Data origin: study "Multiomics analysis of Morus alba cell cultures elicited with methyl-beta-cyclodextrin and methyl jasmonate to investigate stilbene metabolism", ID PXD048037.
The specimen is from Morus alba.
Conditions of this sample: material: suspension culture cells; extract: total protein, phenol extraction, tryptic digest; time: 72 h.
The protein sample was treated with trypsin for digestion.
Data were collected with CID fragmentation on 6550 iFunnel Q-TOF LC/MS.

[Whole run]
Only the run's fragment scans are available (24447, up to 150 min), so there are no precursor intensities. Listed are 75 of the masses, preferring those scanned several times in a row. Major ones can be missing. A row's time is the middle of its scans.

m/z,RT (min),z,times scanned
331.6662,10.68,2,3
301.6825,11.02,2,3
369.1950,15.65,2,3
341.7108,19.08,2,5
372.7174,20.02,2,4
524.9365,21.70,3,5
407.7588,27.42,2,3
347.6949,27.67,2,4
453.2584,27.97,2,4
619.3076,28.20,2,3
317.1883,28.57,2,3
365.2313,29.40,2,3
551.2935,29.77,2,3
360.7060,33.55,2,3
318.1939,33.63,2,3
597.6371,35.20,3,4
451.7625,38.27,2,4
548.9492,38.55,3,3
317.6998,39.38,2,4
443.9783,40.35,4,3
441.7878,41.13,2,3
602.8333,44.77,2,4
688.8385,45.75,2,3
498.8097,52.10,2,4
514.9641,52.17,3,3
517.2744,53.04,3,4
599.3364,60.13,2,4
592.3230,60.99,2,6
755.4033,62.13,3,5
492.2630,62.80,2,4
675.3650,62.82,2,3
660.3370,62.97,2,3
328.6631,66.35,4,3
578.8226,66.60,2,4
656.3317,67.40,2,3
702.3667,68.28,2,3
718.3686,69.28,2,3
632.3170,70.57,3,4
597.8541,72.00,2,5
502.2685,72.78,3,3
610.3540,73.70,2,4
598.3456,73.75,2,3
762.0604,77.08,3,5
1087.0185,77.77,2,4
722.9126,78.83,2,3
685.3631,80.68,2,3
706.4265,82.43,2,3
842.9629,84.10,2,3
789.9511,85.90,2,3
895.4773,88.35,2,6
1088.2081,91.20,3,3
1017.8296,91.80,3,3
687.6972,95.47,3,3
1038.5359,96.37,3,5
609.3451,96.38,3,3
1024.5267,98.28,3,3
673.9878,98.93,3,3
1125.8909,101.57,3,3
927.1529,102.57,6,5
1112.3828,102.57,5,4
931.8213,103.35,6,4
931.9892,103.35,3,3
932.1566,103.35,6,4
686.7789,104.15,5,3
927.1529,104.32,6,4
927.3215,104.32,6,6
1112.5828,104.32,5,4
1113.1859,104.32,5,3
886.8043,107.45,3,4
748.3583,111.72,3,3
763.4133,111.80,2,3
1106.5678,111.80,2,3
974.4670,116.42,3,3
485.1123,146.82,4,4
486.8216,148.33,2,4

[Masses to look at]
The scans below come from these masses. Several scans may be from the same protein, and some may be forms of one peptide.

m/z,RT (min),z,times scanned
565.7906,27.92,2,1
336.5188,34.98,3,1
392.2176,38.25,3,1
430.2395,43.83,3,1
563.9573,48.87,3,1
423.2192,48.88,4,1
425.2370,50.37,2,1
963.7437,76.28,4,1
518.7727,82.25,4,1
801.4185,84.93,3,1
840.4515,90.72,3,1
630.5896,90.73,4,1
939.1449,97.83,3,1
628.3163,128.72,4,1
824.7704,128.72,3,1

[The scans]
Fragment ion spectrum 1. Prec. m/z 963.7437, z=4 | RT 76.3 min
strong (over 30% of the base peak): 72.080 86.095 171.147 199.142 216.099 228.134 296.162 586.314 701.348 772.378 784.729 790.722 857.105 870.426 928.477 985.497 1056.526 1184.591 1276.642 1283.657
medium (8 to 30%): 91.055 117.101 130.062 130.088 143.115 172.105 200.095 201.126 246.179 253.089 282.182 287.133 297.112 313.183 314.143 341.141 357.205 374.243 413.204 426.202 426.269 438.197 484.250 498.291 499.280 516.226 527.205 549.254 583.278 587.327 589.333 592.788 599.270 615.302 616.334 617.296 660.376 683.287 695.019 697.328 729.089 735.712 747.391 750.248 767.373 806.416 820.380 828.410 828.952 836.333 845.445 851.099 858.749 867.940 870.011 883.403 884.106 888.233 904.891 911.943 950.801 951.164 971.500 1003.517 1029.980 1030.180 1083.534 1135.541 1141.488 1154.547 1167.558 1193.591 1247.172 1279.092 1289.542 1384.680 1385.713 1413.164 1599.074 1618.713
Assignment: VVINYASSSVQADHLAAELNTNAVTVQANVADPDQVK [probable]
Annotated peaks:
b2: 199.142
imm V: 72.080
a2: 171.147
y6: 701.348
y7: 772.378
y5: 586.314
y9: 985.497
y11: 1184.591
imm L/I: 86.095
b18^2: 928.477
y12: 1283.657
y10: 1056.526
b25-NH3^2: 1276.642
y2: 246.179
b5: 589.333
int. TNA: 287.133
b6: 660.376
y9-H2O^2: 484.250
int. QAN: 314.143
y11-NH3: 1167.558
b7: 747.391
b4: 426.269
y11^2: 592.788
y13: 1384.680
b16^2: 828.410
b10-NH3: 1003.517
y3-NH3: 357.205
y3: 374.243
int. PDQ: 341.141
b21-H2O^2: 1083.534
y1-NH3: 130.088

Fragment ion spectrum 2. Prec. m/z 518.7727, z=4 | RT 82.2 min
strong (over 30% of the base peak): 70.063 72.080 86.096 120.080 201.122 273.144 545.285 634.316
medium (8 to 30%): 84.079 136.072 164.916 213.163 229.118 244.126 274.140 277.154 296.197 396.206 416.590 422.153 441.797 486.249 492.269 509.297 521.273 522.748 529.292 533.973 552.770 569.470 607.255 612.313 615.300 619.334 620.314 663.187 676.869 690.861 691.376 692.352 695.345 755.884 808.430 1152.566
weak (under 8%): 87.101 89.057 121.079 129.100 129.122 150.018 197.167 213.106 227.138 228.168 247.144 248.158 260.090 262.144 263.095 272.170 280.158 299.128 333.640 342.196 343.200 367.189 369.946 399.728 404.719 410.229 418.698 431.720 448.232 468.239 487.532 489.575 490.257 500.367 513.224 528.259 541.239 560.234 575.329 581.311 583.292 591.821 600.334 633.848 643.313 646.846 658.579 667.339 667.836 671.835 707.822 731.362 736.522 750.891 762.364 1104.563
Assignment: DLKEEFVKDYIFPC[+57.0215]LR [confident]
Annotated peaks:
y4: 545.285
imm F: 120.080
imm L/I: 86.096
a2: 201.122
y4^2: 273.144
imm V: 72.080
imm P: 70.063
b10^2: 634.316
b11^2: 690.861
y5: 692.352
b2: 229.118
b4: 486.249
int. YI: 277.154
b5: 615.300
b12-NH3^2: 755.884
int. YIFP: 521.273
b6: 762.364
b9: 1104.563
imm L/I 13C: 87.101
int. FV: 247.144
y3: 448.232
b4-H2O: 468.239
y4-NH3: 528.259
int. VK: 228.168
y10-H2O^2: 646.846

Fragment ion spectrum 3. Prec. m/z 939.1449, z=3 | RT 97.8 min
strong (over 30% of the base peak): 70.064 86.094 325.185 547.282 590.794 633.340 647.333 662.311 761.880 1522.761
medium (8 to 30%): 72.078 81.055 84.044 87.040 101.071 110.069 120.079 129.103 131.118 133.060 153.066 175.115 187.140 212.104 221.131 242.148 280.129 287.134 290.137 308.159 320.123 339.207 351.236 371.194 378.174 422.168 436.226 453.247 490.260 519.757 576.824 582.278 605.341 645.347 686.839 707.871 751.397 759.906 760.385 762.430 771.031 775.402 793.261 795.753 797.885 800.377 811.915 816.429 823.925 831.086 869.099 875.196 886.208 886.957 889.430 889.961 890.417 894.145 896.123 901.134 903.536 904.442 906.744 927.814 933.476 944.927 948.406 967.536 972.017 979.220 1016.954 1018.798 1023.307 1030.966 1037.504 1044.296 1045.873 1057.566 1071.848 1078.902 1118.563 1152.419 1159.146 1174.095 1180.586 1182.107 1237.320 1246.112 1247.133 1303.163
Assignment: NPIQEYQVAHIPGALFFDIDGISDR [confident]
Annotated peaks:
b3: 325.185
b10^2: 590.794
b11^2: 647.333
y14^2: 761.880
imm P: 70.064
y14: 1522.761
imm L/I: 86.094
y5: 547.282
y6: 662.311
int. PGALFF: 633.340
imm Q: 101.071
b3-NH3: 308.159
y9: 1037.504
imm F: 120.079
imm V: 72.078
y7: 775.402
b5: 582.278
precursor-NH3^3: 933.476
y21^2: 1182.107
int. IQE: 371.194
int. IQ: 242.148
b10: 1180.586
y16^2: 886.957
b2: 212.104
b16^2: 889.961
imm H: 110.069
y22^2: 1246.112
b4-NH3: 436.226
b4: 453.247
y4: 490.260
y8: 890.417
y18^2: 972.017
b15^2: 816.429
imm E-H2O: 84.044

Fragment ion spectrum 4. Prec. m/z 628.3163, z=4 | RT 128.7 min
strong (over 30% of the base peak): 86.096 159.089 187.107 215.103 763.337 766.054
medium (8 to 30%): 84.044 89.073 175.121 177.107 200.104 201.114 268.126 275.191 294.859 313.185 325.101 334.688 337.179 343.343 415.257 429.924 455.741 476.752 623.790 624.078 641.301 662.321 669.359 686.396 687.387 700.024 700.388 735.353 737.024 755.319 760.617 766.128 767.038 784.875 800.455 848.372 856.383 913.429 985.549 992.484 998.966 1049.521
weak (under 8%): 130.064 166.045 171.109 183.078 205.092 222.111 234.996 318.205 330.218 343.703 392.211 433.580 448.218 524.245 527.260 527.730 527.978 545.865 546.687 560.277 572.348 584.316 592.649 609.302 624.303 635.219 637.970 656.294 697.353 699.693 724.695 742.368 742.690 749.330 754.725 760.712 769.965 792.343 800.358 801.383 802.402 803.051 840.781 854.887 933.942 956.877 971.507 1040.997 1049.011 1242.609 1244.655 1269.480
Assignment: DVAQLVGFLATDAGEWINGQIVR and a potassium ion in place of a proton (+37.956 Da), position not fixed by the fragments [possible]
Annotated peaks:
a2: 187.107
imm L/I: 86.096
b2: 215.103
imm W: 159.089
y6: 686.396
y1: 175.121
int. AQL: 313.185
y18^2: 992.484
y19^2 13C: 1049.521
y8: 985.549
y6-NH3: 669.359
imm Q-NH3: 84.044
b3-H2O: 268.126
y5: 572.348
y19^2: 1049.011
y6^2: 343.703
y17-H2O^2: 933.942

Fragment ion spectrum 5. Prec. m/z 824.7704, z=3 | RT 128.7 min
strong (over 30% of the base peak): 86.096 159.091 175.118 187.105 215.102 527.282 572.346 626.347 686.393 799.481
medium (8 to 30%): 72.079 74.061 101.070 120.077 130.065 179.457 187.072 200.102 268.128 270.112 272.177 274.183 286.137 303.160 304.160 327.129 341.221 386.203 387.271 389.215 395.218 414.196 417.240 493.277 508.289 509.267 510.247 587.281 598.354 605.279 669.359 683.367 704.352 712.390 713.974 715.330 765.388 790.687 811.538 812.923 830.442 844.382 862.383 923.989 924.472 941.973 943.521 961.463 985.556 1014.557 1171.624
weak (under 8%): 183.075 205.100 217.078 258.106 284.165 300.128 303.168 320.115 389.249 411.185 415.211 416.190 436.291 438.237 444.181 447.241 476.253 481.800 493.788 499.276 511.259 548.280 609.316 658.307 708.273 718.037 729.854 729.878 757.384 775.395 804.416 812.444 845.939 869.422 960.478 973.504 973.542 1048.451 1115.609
Assignment: DVAQLVGFLATDAGEWINGQIVR [confident]
Annotated peaks:
y6: 686.393
imm W: 159.091
b2: 215.102
y1: 175.118
y7: 799.481
a2: 187.105
b6: 626.347
b5: 527.282
imm L/I: 86.096
y5: 572.346
y8: 985.556
y8^2: 493.277
b4: 414.196
int. AQ: 200.102
y3: 387.271
y10: 1171.624
y2: 274.183
b10: 1014.557
int. DA: 187.072
imm V: 72.079
b5-NH3: 510.247
b3: 286.137
y14^2: 765.388
b5-H2O: 509.267
a4: 386.203
int. GFLA: 389.215
b8: 830.442
imm T: 74.061
b9: 943.521
b3-H2O: 268.128
y15-H2O^2: 812.923
a6: 598.354
y6-NH3: 669.359
b7: 683.367
y17^2: 923.989
imm Q: 101.070
b11: 1115.609
b8-H2O: 812.444
b6-NH3: 609.316
y18^2: 973.504
int. AGE: 258.106
int. NGQ: 300.128
y13^2: 729.878

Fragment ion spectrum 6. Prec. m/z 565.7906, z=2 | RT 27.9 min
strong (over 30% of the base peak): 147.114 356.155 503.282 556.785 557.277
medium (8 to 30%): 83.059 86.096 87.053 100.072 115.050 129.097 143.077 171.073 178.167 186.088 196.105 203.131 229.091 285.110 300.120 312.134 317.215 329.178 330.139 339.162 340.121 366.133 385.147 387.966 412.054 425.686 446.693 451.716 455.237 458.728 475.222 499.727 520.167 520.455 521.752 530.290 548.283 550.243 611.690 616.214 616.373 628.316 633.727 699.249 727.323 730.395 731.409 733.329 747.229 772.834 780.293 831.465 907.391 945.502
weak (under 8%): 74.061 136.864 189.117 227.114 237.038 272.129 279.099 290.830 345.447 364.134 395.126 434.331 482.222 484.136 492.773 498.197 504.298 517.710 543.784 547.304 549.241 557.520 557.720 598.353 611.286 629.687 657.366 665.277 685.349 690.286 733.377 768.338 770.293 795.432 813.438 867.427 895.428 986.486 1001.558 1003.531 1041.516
Assignment: not identified

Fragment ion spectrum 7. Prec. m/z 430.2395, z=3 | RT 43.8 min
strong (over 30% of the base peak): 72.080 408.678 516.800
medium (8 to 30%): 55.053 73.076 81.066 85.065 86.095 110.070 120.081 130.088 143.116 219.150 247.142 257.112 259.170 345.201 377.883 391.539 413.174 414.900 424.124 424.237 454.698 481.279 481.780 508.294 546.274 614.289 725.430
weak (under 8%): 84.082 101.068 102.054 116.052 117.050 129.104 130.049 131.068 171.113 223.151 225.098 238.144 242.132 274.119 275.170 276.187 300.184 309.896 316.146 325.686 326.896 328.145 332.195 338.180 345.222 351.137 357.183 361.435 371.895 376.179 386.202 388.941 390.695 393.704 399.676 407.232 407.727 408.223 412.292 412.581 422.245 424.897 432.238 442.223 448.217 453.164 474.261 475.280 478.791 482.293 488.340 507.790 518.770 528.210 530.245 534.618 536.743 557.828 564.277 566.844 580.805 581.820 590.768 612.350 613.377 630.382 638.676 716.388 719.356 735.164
Assignment: [+27.9949]-EVAVHLHSLGAK [probable]
Annotated peaks:
imm V: 72.080
y10^2: 516.800
b2: 257.112
imm H: 110.070
precursor-H2O^3: 424.237
y10-NH3^2: 508.294
imm L/I: 86.095
b5-H2O: 546.274
y7: 725.430
y9^2: 481.279
y1-NH3: 130.088
imm E: 102.054
y10-H2O^2: 507.790
b8-H2O^2: 442.223
y5: 475.280
y3: 275.170
a1: 130.049
y6: 612.350
int. LHS: 338.180
y5^2: 238.144
b5: 564.277
b3: 328.145
y11-NH3^2: 557.828

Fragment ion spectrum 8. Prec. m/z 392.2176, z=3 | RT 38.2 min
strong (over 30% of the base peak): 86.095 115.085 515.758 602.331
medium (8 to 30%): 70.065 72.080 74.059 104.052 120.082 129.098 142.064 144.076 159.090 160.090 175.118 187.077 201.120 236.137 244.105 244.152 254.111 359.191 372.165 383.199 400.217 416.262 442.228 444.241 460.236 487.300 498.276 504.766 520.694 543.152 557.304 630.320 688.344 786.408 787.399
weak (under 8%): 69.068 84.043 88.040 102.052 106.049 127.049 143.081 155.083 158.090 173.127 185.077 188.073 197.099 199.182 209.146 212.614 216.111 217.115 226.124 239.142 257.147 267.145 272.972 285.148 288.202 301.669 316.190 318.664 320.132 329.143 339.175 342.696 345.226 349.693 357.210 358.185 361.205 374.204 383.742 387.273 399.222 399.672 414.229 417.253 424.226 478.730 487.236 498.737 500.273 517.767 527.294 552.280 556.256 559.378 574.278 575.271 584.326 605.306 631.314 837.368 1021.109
Assignment: ISGTTIDAQLR [confident]
Annotated peaks:
imm L/I: 86.095
y5: 602.331
y1: 175.118
y3: 416.262
b5-H2O: 442.228
y4: 487.300
y7-NH3^2: 400.217
b5: 460.236
imm T: 74.059
b2: 201.120
b7: 688.344
y4^2: 244.152
b4: 359.191
imm D: 88.040
y5^2: 301.669
a2: 173.127
y1-NH3: 158.090
y5-H2O: 584.326
imm Q-NH3: 84.043
y2: 288.202
y6-NH3^2: 349.693

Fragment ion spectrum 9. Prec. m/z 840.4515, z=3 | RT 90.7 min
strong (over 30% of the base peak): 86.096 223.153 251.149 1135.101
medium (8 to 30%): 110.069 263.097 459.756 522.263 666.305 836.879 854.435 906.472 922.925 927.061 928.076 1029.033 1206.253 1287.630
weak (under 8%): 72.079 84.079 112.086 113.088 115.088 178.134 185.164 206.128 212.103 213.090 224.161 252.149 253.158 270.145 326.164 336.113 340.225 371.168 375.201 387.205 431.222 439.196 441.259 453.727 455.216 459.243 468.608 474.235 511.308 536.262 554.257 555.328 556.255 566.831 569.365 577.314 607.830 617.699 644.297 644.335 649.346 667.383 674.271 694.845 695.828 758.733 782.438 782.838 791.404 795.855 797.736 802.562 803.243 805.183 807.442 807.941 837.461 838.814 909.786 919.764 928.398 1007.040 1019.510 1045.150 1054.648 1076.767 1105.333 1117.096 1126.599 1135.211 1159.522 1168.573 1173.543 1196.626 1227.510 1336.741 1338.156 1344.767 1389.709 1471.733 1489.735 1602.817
Assignment: HIPDLEVLITTPFHPAYVTAER [probable]
Annotated peaks:
b2: 251.149
a2: 223.153
y20^2: 1135.101
imm L/I: 86.096
imm H: 110.069
y8: 906.472
y11: 1287.630
y9^2: 522.263
b14^2 13C: 807.941
y3: 375.201
b14^2: 807.442
imm R-NH3: 112.086
y14: 1602.817
y13-H2O: 1471.733
y11^2: 644.335
y7-H2O: 791.404
imm V: 72.079
y13: 1489.735
y20-NH3^2: 1126.599
y12^2: 694.845

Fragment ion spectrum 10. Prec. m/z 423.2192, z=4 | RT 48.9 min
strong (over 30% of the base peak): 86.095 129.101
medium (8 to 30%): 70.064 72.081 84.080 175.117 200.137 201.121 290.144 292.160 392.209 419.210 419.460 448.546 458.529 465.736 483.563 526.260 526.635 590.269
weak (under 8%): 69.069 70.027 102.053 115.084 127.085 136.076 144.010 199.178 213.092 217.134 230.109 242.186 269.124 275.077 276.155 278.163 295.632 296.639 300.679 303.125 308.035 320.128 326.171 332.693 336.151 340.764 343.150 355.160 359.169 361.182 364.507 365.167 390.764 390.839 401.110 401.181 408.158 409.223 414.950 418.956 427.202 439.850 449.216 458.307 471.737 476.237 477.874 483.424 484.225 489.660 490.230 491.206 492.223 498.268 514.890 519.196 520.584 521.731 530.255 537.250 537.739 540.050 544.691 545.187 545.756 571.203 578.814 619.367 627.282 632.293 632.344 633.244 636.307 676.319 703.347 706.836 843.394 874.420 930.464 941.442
Assignment: LKPFNC[+57.0215]NLLYHDR [confident]
Annotated peaks:
imm L/I: 86.095
y11^3: 483.563
imm K-NH3: 84.080
y12^3: 526.260
y1: 175.117
b5-NH3^2: 292.160
y4: 590.269
imm P: 70.064
y7^2: 465.736
y2: 290.144
y4^2: 295.632
int. PFN: 359.169
y7: 930.464
y8^2: 545.756
b2: 242.186
int. PFNC[+57.0215]N: 633.244
y5: 703.347
imm Y: 136.076
y3: 427.202
y10^2: 676.319
int. PFNC[+57.0215]: 519.196
b5^2: 300.679
b7: 874.420
y8-NH3^2: 537.250
precursor-NH3^4: 418.956

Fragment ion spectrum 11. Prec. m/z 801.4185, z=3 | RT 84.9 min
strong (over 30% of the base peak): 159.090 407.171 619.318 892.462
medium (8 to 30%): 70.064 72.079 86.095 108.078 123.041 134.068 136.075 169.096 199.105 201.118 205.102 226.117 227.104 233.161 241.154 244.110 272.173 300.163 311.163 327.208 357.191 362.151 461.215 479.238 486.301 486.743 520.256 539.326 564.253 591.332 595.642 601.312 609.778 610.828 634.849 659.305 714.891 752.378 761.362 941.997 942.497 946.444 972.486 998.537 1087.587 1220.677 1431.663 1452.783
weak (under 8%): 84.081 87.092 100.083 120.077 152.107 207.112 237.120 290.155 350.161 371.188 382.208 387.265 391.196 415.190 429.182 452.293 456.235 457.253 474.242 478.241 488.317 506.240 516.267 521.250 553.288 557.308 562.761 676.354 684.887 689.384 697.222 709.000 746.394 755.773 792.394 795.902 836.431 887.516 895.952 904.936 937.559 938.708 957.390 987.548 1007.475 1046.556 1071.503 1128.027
Assignment: YGWIVPAYTMPADAQHITVLR [probable]
Annotated peaks:
y16^2: 892.462
imm W: 159.090
b5: 619.318
b3: 407.171
b4: 520.256
y17^2 13C: 942.497
int. PAYTM: 564.253
imm Y: 136.075
imm V: 72.079
imm L/I: 86.095
a5: 591.332
y11: 1220.677
imm P: 70.064
y17^2: 941.997
y18^2: 998.537
b5-H2O: 601.312
int. GWI: 357.191
y4: 488.317
y8: 937.559
y12^2: 676.354
y3: 387.265

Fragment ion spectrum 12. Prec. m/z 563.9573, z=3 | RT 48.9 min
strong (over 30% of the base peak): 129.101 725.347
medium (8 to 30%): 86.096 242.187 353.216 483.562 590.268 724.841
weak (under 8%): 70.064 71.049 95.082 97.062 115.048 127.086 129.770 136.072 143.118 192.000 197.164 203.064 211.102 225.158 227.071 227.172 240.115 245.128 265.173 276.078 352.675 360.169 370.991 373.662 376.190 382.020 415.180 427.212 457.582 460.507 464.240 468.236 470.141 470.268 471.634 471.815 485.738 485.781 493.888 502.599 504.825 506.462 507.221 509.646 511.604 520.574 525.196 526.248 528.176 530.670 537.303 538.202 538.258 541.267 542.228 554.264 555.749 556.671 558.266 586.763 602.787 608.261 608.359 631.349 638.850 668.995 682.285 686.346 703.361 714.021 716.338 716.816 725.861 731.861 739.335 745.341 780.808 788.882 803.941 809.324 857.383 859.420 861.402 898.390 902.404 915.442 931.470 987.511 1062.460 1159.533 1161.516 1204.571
The same neutral mass as scan 10, in a different charge state and at about the same time. The peaks in common include that scan's b2, y3, y4, y5 and y11^3.
Assignment: LKPFNC[+57.0215]NLLYHDR [confident]
Annotated peaks:
y11^2 13C: 725.347
y11^2: 724.841
imm L/I: 86.096
y11^3: 483.562
b2: 242.187
y4: 590.268
b2-NH3: 225.158
imm P: 70.064
y11-NH3^2: 716.338
y5: 703.361
b8-NH3^2: 485.738
y9^2: 602.787
y9: 1204.571
b8: 987.511
y12^2: 788.882
b7-NH3: 857.383
y3: 427.212

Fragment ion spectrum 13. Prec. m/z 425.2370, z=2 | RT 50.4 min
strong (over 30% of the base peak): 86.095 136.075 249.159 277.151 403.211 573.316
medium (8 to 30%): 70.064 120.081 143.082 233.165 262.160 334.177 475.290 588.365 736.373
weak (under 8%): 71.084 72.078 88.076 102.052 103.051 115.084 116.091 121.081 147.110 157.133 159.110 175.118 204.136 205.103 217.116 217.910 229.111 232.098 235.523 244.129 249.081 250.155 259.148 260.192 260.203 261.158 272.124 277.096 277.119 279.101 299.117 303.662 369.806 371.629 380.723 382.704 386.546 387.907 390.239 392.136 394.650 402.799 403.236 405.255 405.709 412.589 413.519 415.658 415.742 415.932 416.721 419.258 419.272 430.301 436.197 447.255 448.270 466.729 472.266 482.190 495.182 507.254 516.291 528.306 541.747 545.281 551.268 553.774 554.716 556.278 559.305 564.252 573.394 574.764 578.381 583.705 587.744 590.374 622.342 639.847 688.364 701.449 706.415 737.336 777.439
Assignment: LYGLPMR [probable]
Annotated peaks:
y5: 573.316
a2: 249.159
imm L/I: 86.095
b2: 277.151
imm Y: 136.075
y3: 403.211
y6: 736.373
b3: 334.177
imm P: 70.064
y4: 516.291
a4: 419.258
b4: 447.255
y1: 175.118
precursor-NH3^2: 416.721
y5-NH3: 556.278

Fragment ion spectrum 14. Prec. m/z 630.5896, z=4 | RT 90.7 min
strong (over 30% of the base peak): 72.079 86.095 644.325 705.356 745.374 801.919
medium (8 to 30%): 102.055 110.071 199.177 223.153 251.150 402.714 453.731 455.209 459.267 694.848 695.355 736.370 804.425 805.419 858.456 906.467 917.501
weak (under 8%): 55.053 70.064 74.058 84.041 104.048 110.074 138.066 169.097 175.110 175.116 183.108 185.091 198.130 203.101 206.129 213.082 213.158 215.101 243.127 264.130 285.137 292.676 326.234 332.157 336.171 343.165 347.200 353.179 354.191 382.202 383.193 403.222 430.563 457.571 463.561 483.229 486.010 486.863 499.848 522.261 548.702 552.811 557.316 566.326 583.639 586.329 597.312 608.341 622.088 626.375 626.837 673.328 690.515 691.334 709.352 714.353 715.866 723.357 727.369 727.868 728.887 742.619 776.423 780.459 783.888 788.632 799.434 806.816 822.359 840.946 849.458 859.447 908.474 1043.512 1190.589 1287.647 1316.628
Same neutral mass as scan 9, at another charge and at about the same time. The peaks in common include that scan's b2, y8, y9^2, y11, y11^2 and y12^2.
Assignment: HIPDLEVLITTPFHPAYVTAER [confident]
Annotated peaks:
imm L/I: 86.095
imm V: 72.079
y13^2: 745.374
y11^2: 644.325
y14^2: 801.919
b6: 705.356
b7: 804.425
imm E: 102.055
y8: 906.467
b8: 917.501
b2: 251.150
a2: 223.153
imm H: 110.071
b7^2: 402.714
y12^2 13C: 695.355
y12^2: 694.848
int. PDLE: 455.209
y8^2: 453.731
y13-H2O^2: 736.370
y15^2: 858.456
b6^2: 353.179
int. PAY: 332.157
imm T: 74.058
b10-H2O^2: 557.316
y1: 175.116
y9^2: 522.261
b10^2: 566.326
y9: 1043.512
y11: 1287.647
int. TPFH: 483.229
imm P: 70.064
a7: 776.423
y15-H2O^2: 849.458
int. VL: 213.158
int. TT: 203.101
y12^3: 463.561
int. PA: 169.097
y10: 1190.589
int. TT-H2O: 185.091

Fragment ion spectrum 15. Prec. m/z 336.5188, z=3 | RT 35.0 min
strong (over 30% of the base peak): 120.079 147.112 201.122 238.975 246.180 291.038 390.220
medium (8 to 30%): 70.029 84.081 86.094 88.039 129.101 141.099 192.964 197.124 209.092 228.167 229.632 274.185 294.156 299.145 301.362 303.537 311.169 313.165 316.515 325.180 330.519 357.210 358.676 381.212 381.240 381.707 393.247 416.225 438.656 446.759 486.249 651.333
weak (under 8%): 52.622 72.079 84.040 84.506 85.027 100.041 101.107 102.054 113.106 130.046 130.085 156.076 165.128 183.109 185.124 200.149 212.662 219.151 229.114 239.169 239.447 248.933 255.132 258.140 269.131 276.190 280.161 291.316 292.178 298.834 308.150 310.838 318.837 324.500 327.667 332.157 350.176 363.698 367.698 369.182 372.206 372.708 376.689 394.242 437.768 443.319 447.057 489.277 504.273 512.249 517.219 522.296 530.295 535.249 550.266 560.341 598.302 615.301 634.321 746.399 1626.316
Relative to scan 2, this peptide measures about 1064.53 Da lighter. The peaks in common include scan 2's b2, b4 and b5.
Assignment: DLKEEFVK [confident]
Annotated peaks:
y6^2: 390.220
a2: 201.122
imm F: 120.079
y1: 147.112
y2: 246.180
y1-H2O: 129.101
y6-NH3^2: 381.707
y3: 393.247
y6-H2O^2: 381.212
imm L/I: 86.094
b5-H2O^2: 299.145
y7^2: 446.759
imm K-NH3: 84.081
b3: 357.210
a1: 88.039
precursor-H2O^3: 330.519
b4: 486.249
y5: 651.333
imm E: 102.054
imm K: 101.107
y1-NH3: 130.085
b5: 615.301
b2: 229.114
y4: 522.296
imm V: 72.079
y4-H2O: 504.273
b5^2: 308.150

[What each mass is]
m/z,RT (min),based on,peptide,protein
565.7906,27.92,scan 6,no label,-
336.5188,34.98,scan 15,DLKEEFVK,argininosuccinate synthase (W9S1K2)
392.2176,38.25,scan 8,ISGTTIDAQLR,"Formate dehydrogenase, mitochondrial (W9SX88)"
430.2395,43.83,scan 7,[+27.9949]-EVAVHLHSLGAK,fructose-bisphosphate aldolase (W9RFS1)
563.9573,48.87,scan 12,LKPFNC[+57.0215]NLLYHDR,"Formate dehydrogenase, mitochondrial (W9SX88)"
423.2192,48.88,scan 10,LKPFNC[+57.0215]NLLYHDR,"Formate dehydrogenase, mitochondrial (W9SX88)"
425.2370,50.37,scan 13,LYGLPMR,argininosuccinate synthase (W9S1K2)
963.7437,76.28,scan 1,VVINYASSSVQADHLAAELNTNAVTVQANVADPDQVK,fructose-bisphosphate aldolase (W9RFS1)
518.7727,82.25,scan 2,DLKEEFVKDYIFPC[+57.0215]LR,argininosuccinate synthase (W9S1K2)
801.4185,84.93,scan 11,YGWIVPAYTMPADAQHITVLR,Glutamate decarboxylase (W9REF8)
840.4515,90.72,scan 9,HIPDLEVLITTPFHPAYVTAER,"Formate dehydrogenase, mitochondrial (W9SX88)"
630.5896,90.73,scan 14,HIPDLEVLITTPFHPAYVTAER,"Formate dehydrogenase, mitochondrial (W9SX88)"
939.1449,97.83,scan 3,NPIQEYQVAHIPGALFFDIDGISDR,Sulfurtransferase (W9R534)
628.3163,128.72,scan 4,"DVAQLVGFLATDAGEWINGQIVR, carrying a potassium ion in place of a proton (+37.956 Da) at an undetermined site (only a guess)","fructose-bisphosphate aldolase (W9RFS1), if the peptide is right"
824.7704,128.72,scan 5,DVAQLVGFLATDAGEWINGQIVR,fructose-bisphosphate aldolase (W9RFS1)

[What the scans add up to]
- Scans 1, 5 and 7: 3 peptides of fructose-bisphosphate aldolase (L484_022958, W9RFS1, Morus notabilis). These scans cover residues 25-73 and 224-246 of its 595 residues. Scan 4 may belong here too.
- Scans 2, 13 and 15: 3 peptides of argininosuccinate synthase (L484_002180, W9S1K2, Morus notabilis). These scans cover residues 588-603 and 910-916 of its 925 residues.
- Scans 8, 9, 10, 12 and 14: 3 peptides of Formate dehydrogenase, mitochondrial (L484_008428, W9SX88, Morus notabilis). These scans cover residues 91-112, 215-227 and 338-348 of its 383 residues.